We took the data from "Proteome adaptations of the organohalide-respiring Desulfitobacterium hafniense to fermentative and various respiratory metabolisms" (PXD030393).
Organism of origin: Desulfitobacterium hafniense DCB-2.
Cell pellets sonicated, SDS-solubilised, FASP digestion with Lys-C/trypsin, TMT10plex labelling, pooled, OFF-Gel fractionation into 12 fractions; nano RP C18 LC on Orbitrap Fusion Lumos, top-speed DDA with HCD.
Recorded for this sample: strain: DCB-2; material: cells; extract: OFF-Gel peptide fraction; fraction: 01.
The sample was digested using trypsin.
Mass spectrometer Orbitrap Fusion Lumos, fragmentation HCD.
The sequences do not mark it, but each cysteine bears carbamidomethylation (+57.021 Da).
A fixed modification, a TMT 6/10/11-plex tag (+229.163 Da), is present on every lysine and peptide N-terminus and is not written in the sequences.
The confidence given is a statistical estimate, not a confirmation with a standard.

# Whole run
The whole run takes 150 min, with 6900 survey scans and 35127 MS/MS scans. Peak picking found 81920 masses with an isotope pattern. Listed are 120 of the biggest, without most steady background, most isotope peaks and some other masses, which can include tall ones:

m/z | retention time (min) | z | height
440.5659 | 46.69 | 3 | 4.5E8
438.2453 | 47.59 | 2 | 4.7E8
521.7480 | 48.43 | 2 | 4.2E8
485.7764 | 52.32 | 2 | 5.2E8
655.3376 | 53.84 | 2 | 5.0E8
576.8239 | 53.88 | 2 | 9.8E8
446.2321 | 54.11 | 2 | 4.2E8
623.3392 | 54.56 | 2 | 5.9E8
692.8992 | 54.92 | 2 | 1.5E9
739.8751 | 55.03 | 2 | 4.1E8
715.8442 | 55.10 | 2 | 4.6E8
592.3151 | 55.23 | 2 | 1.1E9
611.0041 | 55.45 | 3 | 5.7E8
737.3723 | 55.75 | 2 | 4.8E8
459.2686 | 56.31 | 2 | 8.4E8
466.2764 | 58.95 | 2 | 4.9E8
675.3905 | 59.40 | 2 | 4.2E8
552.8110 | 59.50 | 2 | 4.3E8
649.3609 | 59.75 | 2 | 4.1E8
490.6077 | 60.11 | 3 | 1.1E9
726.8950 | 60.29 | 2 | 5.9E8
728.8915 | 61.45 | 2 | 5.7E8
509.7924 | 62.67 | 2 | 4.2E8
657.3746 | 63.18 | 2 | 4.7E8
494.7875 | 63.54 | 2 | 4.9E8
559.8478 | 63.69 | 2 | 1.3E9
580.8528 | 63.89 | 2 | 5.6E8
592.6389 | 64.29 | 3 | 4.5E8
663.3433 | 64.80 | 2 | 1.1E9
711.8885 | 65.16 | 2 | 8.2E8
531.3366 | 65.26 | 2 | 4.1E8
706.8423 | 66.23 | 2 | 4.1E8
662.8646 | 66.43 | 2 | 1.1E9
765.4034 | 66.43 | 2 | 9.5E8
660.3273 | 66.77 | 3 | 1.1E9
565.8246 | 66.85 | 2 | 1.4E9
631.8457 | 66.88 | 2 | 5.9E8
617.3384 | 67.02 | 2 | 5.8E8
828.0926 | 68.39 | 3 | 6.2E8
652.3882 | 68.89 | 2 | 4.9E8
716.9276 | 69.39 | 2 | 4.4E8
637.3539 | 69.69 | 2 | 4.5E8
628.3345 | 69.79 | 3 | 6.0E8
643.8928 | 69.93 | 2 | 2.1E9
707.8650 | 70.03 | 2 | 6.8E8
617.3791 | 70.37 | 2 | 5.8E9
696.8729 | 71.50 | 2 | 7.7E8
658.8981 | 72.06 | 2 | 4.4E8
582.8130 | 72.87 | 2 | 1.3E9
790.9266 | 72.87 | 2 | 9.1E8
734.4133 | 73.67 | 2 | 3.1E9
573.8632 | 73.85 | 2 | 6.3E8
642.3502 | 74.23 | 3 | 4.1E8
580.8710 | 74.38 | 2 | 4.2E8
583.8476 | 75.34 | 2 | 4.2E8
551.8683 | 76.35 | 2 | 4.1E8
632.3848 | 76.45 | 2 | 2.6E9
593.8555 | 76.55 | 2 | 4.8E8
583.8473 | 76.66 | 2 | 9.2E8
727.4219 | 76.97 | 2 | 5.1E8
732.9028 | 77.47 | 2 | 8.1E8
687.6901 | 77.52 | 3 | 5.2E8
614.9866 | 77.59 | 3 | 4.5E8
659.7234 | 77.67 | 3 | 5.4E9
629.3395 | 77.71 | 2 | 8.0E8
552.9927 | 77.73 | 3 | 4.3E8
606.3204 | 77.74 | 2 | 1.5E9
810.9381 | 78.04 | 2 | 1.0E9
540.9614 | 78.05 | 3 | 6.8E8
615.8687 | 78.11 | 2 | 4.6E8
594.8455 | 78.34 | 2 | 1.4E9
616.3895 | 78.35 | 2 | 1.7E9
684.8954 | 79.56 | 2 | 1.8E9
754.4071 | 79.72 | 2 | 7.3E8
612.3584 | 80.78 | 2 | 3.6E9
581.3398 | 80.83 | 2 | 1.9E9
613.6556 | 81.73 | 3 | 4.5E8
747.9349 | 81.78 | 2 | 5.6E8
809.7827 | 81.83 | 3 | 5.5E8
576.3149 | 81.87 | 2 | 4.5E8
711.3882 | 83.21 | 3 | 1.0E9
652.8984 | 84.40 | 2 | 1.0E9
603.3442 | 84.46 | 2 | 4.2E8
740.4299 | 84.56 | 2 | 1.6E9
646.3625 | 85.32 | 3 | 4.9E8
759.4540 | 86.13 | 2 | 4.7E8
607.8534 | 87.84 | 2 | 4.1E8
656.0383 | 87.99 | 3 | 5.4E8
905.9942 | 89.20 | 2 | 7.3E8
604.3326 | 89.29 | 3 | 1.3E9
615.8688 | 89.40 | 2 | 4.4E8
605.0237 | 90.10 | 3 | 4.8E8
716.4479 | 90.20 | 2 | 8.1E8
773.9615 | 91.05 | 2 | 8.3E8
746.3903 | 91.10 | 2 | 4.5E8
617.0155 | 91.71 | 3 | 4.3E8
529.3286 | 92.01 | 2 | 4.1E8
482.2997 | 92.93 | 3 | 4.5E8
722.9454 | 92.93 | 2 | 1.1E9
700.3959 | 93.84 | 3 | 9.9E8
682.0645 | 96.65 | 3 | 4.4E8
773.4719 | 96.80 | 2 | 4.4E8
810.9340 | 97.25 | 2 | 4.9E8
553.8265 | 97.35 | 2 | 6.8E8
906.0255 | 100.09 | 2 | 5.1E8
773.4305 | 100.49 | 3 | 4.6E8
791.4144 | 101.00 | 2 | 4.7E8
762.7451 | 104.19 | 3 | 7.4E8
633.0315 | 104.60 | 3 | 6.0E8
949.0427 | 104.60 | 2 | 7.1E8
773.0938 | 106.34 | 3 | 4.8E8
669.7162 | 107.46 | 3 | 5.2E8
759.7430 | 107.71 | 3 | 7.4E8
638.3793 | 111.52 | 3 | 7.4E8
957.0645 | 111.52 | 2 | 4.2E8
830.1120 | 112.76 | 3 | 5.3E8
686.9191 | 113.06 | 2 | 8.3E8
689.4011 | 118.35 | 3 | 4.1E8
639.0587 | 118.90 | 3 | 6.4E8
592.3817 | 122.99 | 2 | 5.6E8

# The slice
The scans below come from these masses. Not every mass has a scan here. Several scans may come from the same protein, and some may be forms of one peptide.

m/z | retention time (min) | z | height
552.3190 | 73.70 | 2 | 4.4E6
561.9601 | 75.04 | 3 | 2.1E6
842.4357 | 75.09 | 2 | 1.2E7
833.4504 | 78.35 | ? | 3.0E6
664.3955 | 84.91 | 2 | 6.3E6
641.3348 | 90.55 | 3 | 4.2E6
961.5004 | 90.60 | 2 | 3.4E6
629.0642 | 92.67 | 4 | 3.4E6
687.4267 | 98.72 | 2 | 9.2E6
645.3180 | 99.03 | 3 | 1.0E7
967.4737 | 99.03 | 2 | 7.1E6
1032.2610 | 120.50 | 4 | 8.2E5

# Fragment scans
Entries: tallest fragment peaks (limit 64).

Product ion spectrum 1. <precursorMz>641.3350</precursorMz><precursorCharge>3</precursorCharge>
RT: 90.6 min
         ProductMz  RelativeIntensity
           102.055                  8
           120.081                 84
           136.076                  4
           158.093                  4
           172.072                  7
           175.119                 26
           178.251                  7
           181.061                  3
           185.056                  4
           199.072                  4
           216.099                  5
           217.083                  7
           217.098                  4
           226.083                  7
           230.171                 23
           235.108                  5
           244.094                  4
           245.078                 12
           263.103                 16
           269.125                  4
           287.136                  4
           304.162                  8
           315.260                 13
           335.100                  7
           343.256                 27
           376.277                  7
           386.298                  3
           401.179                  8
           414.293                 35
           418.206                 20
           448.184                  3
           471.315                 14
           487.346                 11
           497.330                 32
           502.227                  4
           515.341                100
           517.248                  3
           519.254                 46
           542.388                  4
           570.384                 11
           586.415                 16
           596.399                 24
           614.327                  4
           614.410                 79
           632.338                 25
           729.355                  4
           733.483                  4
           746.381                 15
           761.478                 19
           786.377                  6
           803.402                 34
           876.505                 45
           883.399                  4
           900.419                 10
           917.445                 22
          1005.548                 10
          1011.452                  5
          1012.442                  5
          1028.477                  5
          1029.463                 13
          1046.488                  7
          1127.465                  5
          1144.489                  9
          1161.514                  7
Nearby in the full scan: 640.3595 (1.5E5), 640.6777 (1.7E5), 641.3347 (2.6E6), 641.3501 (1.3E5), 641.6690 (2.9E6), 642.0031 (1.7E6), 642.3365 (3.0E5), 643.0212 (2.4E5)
Shortlist:
#1 IATVFDENGNLTNER (confidence 99%)
Protein: NADPH-dependent FMN reductase (Dhaf_2303, B8FTA0)
Explained peaks: 102.06 imm E, 120.08 imm F, 158.09 y1-NH3, 172.07 internal NG, 175.12 y1, 216.10 internal TN, 217.08 internal DE-CO, 226.08 internal EN-H2O, 230.17 intact tag, 235.11 internal FD-CO, 244.09 internal EN, 245.08 internal DE, 263.10 internal FD, 287.14 y2-NH3, 304.16 y2, 315.26 a1, 343.26 b1, 386.30 a2, 401.18 y3-NH3, 414.29 b2, 418.21 y3, 487.35 a3, 497.33 b3-H2O, 502.23 y4-NH3, 515.34 b3, 519.25 y4, 586.42 a4, 596.40 b4-H2O, 614.33 y5-H2O, 614.41 b4, 632.34 y5, 729.36 y6-NH3, 733.48 a5, 746.38 y6, 761.48 b5, 786.38 y7-NH3, 803.40 y7, 876.51 b6, 900.42 y8-NH3, 917.45 y8, 1005.55 b7, 1028.48 y9-H2O, 1029.46 y9-NH3, 1046.49 y9, 1144.49 y10-NH3, 1161.51 y10

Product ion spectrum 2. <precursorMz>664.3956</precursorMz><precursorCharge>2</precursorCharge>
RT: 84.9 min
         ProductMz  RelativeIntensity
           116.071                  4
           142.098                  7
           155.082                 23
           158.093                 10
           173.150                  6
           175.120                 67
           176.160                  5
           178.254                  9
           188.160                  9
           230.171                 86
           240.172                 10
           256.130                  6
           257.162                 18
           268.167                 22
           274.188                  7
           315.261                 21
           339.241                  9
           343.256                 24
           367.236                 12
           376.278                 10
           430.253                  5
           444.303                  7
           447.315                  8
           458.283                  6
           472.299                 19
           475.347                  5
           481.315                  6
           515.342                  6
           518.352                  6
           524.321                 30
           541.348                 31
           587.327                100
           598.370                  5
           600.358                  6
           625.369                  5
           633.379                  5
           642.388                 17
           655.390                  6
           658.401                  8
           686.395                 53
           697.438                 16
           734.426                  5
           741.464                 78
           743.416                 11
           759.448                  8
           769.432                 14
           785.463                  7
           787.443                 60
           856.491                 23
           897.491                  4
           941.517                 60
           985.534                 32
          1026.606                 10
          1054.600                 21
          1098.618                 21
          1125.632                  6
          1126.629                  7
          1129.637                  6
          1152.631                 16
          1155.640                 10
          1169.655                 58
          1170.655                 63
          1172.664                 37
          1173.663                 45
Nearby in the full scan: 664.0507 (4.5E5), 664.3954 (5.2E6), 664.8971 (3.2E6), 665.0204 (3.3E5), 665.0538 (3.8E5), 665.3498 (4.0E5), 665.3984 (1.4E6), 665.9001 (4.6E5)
Shortlist:
#1 LEDVTPGIVR (confidence 99%)
Protein: Metalloenzyme domain protein (Dhaf_0228, B8G0M7)
Explained peaks: 155.08 internal PG, 158.09 y1-NH3, 175.12 y1, 230.17 intact tag, 256.13 internal TPG, 257.16 y2-NH3, 268.17 internal PGI, 274.19 y2, 315.26 a1, 343.26 b1, 367.24 internal PGIV, 444.30 a2, 472.30 b2, 524.32 y5-NH3, 541.35 y5, 587.33 b3, 625.37 y6-NH3, 655.39 precursor-H2O^2+, 658.40 a4, 686.40 b4, 741.46 y7, 759.45 a5, 769.43 b5-H2O, 787.44 b5, 856.49 y8, 941.52 b7, 985.53 y9, 1026.61 a8, 1054.60 b8

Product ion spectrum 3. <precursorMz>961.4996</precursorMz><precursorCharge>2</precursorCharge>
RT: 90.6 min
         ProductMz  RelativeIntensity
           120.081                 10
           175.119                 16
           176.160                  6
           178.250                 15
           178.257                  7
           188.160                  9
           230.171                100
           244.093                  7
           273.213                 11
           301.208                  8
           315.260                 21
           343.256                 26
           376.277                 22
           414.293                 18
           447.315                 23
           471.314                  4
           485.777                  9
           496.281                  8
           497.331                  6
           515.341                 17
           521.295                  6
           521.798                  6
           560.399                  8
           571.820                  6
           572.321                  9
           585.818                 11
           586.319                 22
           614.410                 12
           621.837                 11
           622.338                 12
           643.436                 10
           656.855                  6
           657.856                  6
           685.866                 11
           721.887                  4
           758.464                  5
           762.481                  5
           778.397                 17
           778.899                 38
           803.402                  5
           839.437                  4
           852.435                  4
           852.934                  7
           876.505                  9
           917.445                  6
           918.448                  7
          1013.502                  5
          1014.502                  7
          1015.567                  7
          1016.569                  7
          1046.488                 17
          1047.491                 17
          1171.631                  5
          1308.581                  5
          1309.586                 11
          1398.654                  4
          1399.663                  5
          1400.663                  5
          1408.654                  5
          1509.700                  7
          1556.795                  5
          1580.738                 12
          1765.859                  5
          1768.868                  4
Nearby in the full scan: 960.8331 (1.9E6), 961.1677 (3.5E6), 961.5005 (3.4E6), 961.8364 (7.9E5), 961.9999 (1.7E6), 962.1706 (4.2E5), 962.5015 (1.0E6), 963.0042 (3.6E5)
Same neutral mass as scan 1, at another charge and at about the same time. Recurring here: scan 1's b2, b3, b4, b6, y1, y7, y8 and y9.
Shortlist:
#1 IATVFDENGNLTNER (confidence 99%)
Protein: NADPH-dependent FMN reductase (Dhaf_2303, B8FTA0)
Explained peaks: 120.08 imm F, 175.12 y1, 230.17 intact tag, 315.26 a1, 343.26 b1, 414.29 b2, 497.33 b3-H2O, 515.34 b3, 614.41 b4, 803.40 y7, 876.51 b6, 917.45 y8, 1046.49 y9, 1047.49 y9 isotope, 1308.58 y11

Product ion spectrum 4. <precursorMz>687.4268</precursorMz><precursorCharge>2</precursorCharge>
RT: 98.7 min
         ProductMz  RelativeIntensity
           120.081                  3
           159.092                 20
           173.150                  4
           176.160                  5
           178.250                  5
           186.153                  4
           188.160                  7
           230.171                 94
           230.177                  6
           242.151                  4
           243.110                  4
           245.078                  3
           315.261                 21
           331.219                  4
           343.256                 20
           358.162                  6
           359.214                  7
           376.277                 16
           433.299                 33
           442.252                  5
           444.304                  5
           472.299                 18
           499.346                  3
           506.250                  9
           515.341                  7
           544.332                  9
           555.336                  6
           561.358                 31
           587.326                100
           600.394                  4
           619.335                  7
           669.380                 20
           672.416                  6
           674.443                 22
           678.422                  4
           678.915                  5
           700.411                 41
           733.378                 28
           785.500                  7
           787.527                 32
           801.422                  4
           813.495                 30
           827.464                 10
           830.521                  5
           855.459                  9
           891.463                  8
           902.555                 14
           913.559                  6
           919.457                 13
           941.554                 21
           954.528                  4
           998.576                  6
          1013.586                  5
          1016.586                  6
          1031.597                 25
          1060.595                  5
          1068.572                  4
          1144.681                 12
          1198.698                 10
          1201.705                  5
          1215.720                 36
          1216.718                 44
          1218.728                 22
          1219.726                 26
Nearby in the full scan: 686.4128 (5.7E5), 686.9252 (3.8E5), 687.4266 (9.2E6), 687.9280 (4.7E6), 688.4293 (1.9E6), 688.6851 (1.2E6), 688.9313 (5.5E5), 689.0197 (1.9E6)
Shortlist:
#1 IEDLLQGK (confidence 99%)
Protein: Metalloenzyme domain protein (Dhaf_0228, B8G0M7)
Explained peaks: 230.17 intact tag, 242.15 internal LQ, 245.08 internal ED, 315.26 a1, 343.26 b1, 358.16 internal EDL, 376.28 y1, 433.30 y2, 444.30 a2, 472.30 b2, 544.33 y3-NH3, 561.36 y3, 587.33 b3, 672.42 a4, 674.44 y4, 678.42 precursor-H2O^2+, 678.92 precursor-NH3^2+, 700.41 b4, 785.50 a5, 787.53 y5, 813.50 b5, 902.56 y6, 913.56 a6, 941.55 b6, 998.58 b7, 1013.59 y7-H2O, 1031.60 y7

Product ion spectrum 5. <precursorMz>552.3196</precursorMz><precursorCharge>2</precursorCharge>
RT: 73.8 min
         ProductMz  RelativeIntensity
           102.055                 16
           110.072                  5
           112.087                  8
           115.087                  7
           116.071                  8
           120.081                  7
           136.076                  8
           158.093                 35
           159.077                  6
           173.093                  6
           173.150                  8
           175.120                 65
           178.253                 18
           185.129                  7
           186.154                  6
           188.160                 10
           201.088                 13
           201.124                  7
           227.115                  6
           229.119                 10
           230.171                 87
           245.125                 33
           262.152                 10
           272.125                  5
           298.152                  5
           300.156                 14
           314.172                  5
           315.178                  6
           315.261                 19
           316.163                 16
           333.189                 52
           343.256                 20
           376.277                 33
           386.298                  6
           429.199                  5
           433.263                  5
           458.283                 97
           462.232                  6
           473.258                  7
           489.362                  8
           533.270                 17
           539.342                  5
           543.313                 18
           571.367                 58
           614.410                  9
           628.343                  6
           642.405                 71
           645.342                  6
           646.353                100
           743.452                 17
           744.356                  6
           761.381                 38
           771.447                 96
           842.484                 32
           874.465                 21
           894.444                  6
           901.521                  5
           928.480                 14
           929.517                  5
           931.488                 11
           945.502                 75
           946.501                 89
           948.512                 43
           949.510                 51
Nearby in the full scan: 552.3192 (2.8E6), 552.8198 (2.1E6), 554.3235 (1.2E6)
Shortlist:
#1 LDLAEASR (confidence 99%)
Protein: Glutamate 5-kinase (proB, Q24XR7)
Explained peaks: 102.06 imm E, 112.09 imm R-NH3, 158.09 y1-NH3, 159.08 internal AS, 173.09 internal AE-CO, 175.12 y1, 185.13 internal LA, 201.09 internal AE, 201.12 internal DL-CO, 229.12 internal DL, 230.17 intact tag, 245.13 y2-NH3, 262.15 y2, 272.13 internal AEA, 300.16 internal DLA, 314.17 internal LAE, 315.18 y3-H2O, 315.26 a1, 316.16 y3-NH3, 333.19 y3, 343.26 b1, 429.20 internal DLAE, 458.28 b2, 462.23 y4, 533.27 y5, 543.31 precursor-H2O^2+, 571.37 b3, 614.41 a4, 628.34 y6-H2O, 642.41 b4, 646.35 y6, 743.45 a5, 744.36 y7-NH3, 761.38 y7, 771.45 b5, 842.48 b6, 901.52 a7, 929.52 b7

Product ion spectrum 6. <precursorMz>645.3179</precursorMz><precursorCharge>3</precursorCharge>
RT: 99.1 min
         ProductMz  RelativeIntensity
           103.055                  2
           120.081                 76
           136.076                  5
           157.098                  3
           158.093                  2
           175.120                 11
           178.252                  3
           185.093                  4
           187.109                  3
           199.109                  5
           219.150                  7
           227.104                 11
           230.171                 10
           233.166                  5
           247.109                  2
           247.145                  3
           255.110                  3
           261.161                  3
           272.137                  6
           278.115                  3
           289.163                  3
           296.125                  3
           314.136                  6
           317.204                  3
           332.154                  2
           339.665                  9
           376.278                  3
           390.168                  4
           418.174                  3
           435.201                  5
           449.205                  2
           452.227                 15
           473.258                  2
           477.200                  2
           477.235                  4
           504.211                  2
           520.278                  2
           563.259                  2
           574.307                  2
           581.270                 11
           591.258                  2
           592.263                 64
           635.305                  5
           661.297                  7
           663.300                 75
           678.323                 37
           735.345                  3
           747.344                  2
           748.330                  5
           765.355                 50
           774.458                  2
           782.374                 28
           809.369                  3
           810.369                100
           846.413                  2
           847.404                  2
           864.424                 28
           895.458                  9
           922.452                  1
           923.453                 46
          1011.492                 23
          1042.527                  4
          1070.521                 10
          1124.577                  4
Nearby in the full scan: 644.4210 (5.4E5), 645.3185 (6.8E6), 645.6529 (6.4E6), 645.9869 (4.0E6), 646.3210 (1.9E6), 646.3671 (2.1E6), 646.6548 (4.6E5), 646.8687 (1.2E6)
Shortlist:
#1 SCDAFLFVSPEYNR (confidence 99%)
Protein: NADPH-dependent FMN reductase (Dhaf_2303, B8FTA0)
Explained peaks: 120.08 imm F, 136.08 imm Y, 157.10 internal SP-CO, 158.09 y1-NH3, 175.12 y1, 185.09 internal SP, 187.11 internal VS, 199.11 internal PE-CO, 219.15 internal FV-CO, 227.10 internal PE, 230.17 intact tag, 233.17 internal FL-CO, 247.15 internal FV, 261.16 internal FL, 272.14 y2-NH3, 278.12 internal YN, 289.16 y2, 296.13 internal SPE-H2O, 314.14 internal SPE, 317.20 b1, 339.67 y5^2+, 390.17 internal PEY, 435.20 y3-NH3, 452.23 y3, 477.20 internal SPEY, 477.24 b2, 504.21 internal PEYN, 563.26 y4-H2O, 581.27 y4, 592.26 b3, 635.31 a4, 661.30 y5-NH3, 663.30 b4, 678.32 y5, 747.34 y6-H2O, 748.33 y6-NH3, 765.36 y6, 782.37 a5, 809.37 y13^2+, 810.37 b5, 846.41 y7-H2O, 847.40 y7-NH3, 864.42 y7, 895.46 a6, 923.45 b6, 1011.49 y8, 1042.53 a7, 1070.52 b7, 1124.58 y9

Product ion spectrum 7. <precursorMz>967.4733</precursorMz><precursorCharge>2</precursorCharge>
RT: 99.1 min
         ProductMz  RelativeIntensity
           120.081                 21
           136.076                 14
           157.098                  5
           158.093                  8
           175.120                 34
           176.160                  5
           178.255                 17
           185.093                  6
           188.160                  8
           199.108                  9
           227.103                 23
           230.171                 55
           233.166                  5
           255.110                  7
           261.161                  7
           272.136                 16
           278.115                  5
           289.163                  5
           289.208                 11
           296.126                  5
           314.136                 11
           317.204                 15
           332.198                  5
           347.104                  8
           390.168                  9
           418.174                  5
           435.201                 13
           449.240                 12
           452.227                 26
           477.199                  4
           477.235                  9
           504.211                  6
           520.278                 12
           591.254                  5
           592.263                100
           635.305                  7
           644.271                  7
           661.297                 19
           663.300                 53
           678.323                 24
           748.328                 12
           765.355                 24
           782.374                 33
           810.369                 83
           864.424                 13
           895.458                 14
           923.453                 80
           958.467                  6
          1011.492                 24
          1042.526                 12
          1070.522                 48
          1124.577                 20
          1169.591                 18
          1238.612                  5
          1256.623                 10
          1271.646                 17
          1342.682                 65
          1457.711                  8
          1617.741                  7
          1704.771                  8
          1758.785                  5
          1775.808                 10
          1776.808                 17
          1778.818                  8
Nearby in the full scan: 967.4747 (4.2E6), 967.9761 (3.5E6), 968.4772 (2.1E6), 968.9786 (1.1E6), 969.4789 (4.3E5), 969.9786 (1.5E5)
The same neutral mass as scan 6, at another charge and at about the same time. Recurring here: scan 6's y1, y2, y3, y5, y6, y7, y8 and y9.
Shortlist:
#1 SCDAFLFVSPEYNR (confidence 99%)
Protein: NADPH-dependent FMN reductase (Dhaf_2303, B8FTA0)
Explained peaks: 120.08 imm F, 136.08 imm Y, 157.10 internal SP-CO, 158.09 y1-NH3, 175.12 y1, 185.09 internal SP, 199.11 internal PE-CO, 227.10 internal PE, 230.17 intact tag, 233.17 internal FL-CO, 261.16 internal FL, 272.14 y2-NH3, 278.12 internal YN, 289.16 y2, 289.21 a1, 296.13 internal SPE-H2O, 314.14 internal SPE, 317.20 b1, 332.20 internal AFL, 347.10 internal CDA, 390.17 internal PEY, 435.20 y3-NH3, 449.24 a2, 452.23 y3, 477.20 internal SPEY, 477.24 b2, 504.21 internal PEYN, 592.26 b3, 635.31 a4, 661.30 y5-NH3, 663.30 b4, 678.32 y5, 748.33 y6-NH3, 765.36 y6, 782.37 a5, 810.37 b5, 864.42 y7, 895.46 a6, 923.45 b6, 958.47 precursor-H2O^2+, 1011.49 y8, 1042.53 a7, 1070.52 b7, 1124.58 y9, 1169.59 b8, 1238.61 b9-H2O, 1256.62 b9, 1271.65 y10, 1342.68 y11, 1457.71 y12, 1617.74 y13

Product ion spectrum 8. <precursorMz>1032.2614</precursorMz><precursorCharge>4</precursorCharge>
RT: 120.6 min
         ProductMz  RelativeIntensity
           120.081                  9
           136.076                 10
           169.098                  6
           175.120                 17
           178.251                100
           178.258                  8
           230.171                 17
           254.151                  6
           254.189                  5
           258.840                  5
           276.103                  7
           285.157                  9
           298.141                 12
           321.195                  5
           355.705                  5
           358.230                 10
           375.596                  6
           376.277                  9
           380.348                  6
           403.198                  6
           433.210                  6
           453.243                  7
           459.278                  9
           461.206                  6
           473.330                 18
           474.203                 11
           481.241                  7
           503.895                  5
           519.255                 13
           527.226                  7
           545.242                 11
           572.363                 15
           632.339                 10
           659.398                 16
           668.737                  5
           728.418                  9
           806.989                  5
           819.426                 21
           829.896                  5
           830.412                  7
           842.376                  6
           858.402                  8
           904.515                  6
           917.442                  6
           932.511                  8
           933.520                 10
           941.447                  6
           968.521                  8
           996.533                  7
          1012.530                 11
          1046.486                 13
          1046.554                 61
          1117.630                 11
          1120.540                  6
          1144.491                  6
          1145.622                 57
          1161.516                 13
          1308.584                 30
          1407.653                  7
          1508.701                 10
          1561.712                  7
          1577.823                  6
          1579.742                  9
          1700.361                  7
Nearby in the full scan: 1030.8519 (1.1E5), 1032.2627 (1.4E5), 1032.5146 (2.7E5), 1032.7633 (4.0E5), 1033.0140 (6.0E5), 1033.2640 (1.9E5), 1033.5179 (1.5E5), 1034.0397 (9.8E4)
Compared with scan 3, the neutral mass is about 2204.03 Da heavier. Shared peaks include scan 3's y1, y8, y9 and y11.
Shortlist:
#1 QTLSCLNVPTM(+15.99)QAPEAYLGNIATVFDENGNLTNER (confidence 99%)
Protein: NADPH-dependent FMN reductase (Dhaf_2303, B8FTA0)
Explained peaks: 120.08 imm F, 136.08 imm Y, 169.10 internal AP, 175.12 y1, 230.17 intact tag, 276.10 internal M(+15.99)Q, 285.16 internal LGN, 298.14 internal APE, 358.23 b1, 459.28 b2, 461.21 internal PEAY, 474.20 internal PTM(+15.99)Q, 519.26 y4, 545.24 internal PTM(+15.99)QA, 572.36 b3, 632.34 y5, 659.40 b4, 819.43 b5, 904.52 a6, 917.44 y8, 932.51 b6, 1046.49 y9, 1046.55 b7, 1117.63 a8, 1144.49 y10-NH3, 1145.62 b8, 1161.52 y10, 1308.58 y11, 1407.65 y12, 1508.70 y13, 1579.74 y14

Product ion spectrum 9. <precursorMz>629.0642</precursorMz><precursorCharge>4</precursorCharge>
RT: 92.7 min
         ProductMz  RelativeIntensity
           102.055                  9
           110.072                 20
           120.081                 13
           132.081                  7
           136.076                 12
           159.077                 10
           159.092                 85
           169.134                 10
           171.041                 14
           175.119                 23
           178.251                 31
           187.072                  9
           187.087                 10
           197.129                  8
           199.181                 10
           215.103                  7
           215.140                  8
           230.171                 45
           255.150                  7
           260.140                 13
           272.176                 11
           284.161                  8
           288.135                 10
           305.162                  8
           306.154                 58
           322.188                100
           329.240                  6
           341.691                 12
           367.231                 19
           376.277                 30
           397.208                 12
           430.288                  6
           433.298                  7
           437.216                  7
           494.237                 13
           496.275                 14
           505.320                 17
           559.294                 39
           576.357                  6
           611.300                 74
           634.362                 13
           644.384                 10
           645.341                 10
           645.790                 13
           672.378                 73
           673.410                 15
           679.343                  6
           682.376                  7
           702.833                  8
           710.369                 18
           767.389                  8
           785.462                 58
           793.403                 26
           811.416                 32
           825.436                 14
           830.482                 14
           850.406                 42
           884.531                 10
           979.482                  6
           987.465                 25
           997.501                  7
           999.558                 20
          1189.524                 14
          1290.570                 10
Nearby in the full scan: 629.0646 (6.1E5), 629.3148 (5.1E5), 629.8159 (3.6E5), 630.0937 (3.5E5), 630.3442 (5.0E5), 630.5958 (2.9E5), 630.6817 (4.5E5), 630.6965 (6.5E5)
Shortlist:
#1 HEDVTWLLTSDHGNIEDFR (confidence 99%)
Protein: Metalloenzyme domain protein (Dhaf_0228, B8G0M7)
Explained peaks: 102.06 imm E, 110.07 imm H, 120.08 imm F, 159.09 imm W, 175.12 y1, 197.13 internal LT-H2O, 215.10 internal DV, 215.14 internal LT, 230.17 intact tag, 260.14 internal TW-CO, 288.14 internal TW, 305.16 y2-NH3, 306.15 b3^2+, 322.19 y2, 367.23 b1, 397.21 b5-H2O^2+, 437.22 y3, 494.24 y8^2+, 496.28 b2, 611.30 b3, 645.79 y11^2+, 679.34 y5, 682.38 a4, 710.37 b4, 793.40 b5-H2O, 811.42 b5, 850.41 y7, 979.48 b6-H2O, 987.47 y8, 997.50 b6, 1189.52 y10, 1290.57 y11

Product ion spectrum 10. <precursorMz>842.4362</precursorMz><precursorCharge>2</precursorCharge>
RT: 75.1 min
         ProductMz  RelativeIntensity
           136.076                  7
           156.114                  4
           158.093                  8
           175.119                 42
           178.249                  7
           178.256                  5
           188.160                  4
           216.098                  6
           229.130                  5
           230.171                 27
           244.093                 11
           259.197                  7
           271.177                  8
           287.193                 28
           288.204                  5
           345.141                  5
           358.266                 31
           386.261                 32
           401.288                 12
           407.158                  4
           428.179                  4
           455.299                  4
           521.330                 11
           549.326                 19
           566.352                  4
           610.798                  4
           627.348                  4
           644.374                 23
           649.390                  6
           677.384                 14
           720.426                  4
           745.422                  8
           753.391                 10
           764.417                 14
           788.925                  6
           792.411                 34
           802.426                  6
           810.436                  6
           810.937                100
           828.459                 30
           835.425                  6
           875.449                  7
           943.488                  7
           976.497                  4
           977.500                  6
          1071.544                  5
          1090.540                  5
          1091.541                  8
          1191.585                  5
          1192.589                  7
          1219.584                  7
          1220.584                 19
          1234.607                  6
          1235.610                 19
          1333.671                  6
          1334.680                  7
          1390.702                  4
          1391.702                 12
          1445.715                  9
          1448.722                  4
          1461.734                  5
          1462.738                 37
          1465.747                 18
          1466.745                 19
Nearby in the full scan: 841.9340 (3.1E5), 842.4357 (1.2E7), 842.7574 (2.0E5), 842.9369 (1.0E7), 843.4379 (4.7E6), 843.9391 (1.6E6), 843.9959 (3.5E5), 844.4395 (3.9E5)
Shortlist:
#1 GVYQDM(+15.99)TNEILR (confidence 99%)
Protein: Metalloenzyme domain protein (Dhaf_0228, B8G0M7)
Explained peaks: 136.08 imm Y, 158.09 y1-NH3, 175.12 y1, 230.17 intact tag, 259.20 a1, 271.18 y2-NH3, 287.19 b1, 288.20 y2, 345.14 internal TNE, 358.27 a2, 386.26 b2, 401.29 y3, 407.16 internal YQD, 521.33 a3, 549.33 b3, 627.35 y5-NH3, 644.37 y5, 649.39 a4, 677.38 b4, 745.42 y6, 764.42 a5, 792.41 b5, 810.44 precursor-CH4SO^2+, 828.46 y7-CH4SO, 875.45 b6-CH4SO, 943.49 y8-CH4SO, 976.50 b7-CH4SO, 1071.54 y9-CH4SO, 1090.54 b8-CH4SO, 1219.58 b9-CH4SO, 1234.61 y10-CH4SO, 1333.67 y11-CH4SO, 1334.68 y11-CH4SO isotope

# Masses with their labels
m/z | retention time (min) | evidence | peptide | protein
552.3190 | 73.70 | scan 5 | LDLAEASR | proB
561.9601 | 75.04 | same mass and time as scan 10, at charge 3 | GVYQDM(+15.99)TNEILR | Metalloenzyme domain protein (B8G0M7)
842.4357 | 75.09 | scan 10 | GVYQDM(+15.99)TNEILR | Metalloenzyme domain protein (B8G0M7)
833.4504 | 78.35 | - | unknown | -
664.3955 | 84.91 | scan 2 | LEDVTPGIVR | Metalloenzyme domain protein (B8G0M7)
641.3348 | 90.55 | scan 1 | IATVFDENGNLTNER | NADPH-dependent FMN reductase (B8FTA0)
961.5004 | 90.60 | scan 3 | IATVFDENGNLTNER | NADPH-dependent FMN reductase (B8FTA0)
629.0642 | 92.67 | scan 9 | HEDVTWLLTSDHGNIEDFR | Metalloenzyme domain protein (B8G0M7)
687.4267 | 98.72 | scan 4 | IEDLLQGK | Metalloenzyme domain protein (B8G0M7)
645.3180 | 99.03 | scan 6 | SCDAFLFVSPEYNR | NADPH-dependent FMN reductase (B8FTA0)
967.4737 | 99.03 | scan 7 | SCDAFLFVSPEYNR | NADPH-dependent FMN reductase (B8FTA0)
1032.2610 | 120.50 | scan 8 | QTLSCLNVPTM(+15.99)QAPEAYLGNIATVFDENGNLTNER | NADPH-dependent FMN reductase (B8FTA0)

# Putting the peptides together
- Scans 1, 3, 6, 7 and 8: 3 peptides of NADPH-dependent FMN reductase (Dhaf_2303, B8FTA0). These scans cover residues 70-83 and 131-165 of its 187 residues.
- Scans 2, 4, 9 and 10: 4 peptides of Metalloenzyme domain protein (Dhaf_0228, B8G0M7). These scans cover residues 154-173, 242-260 and 287-296 of its 304 residues.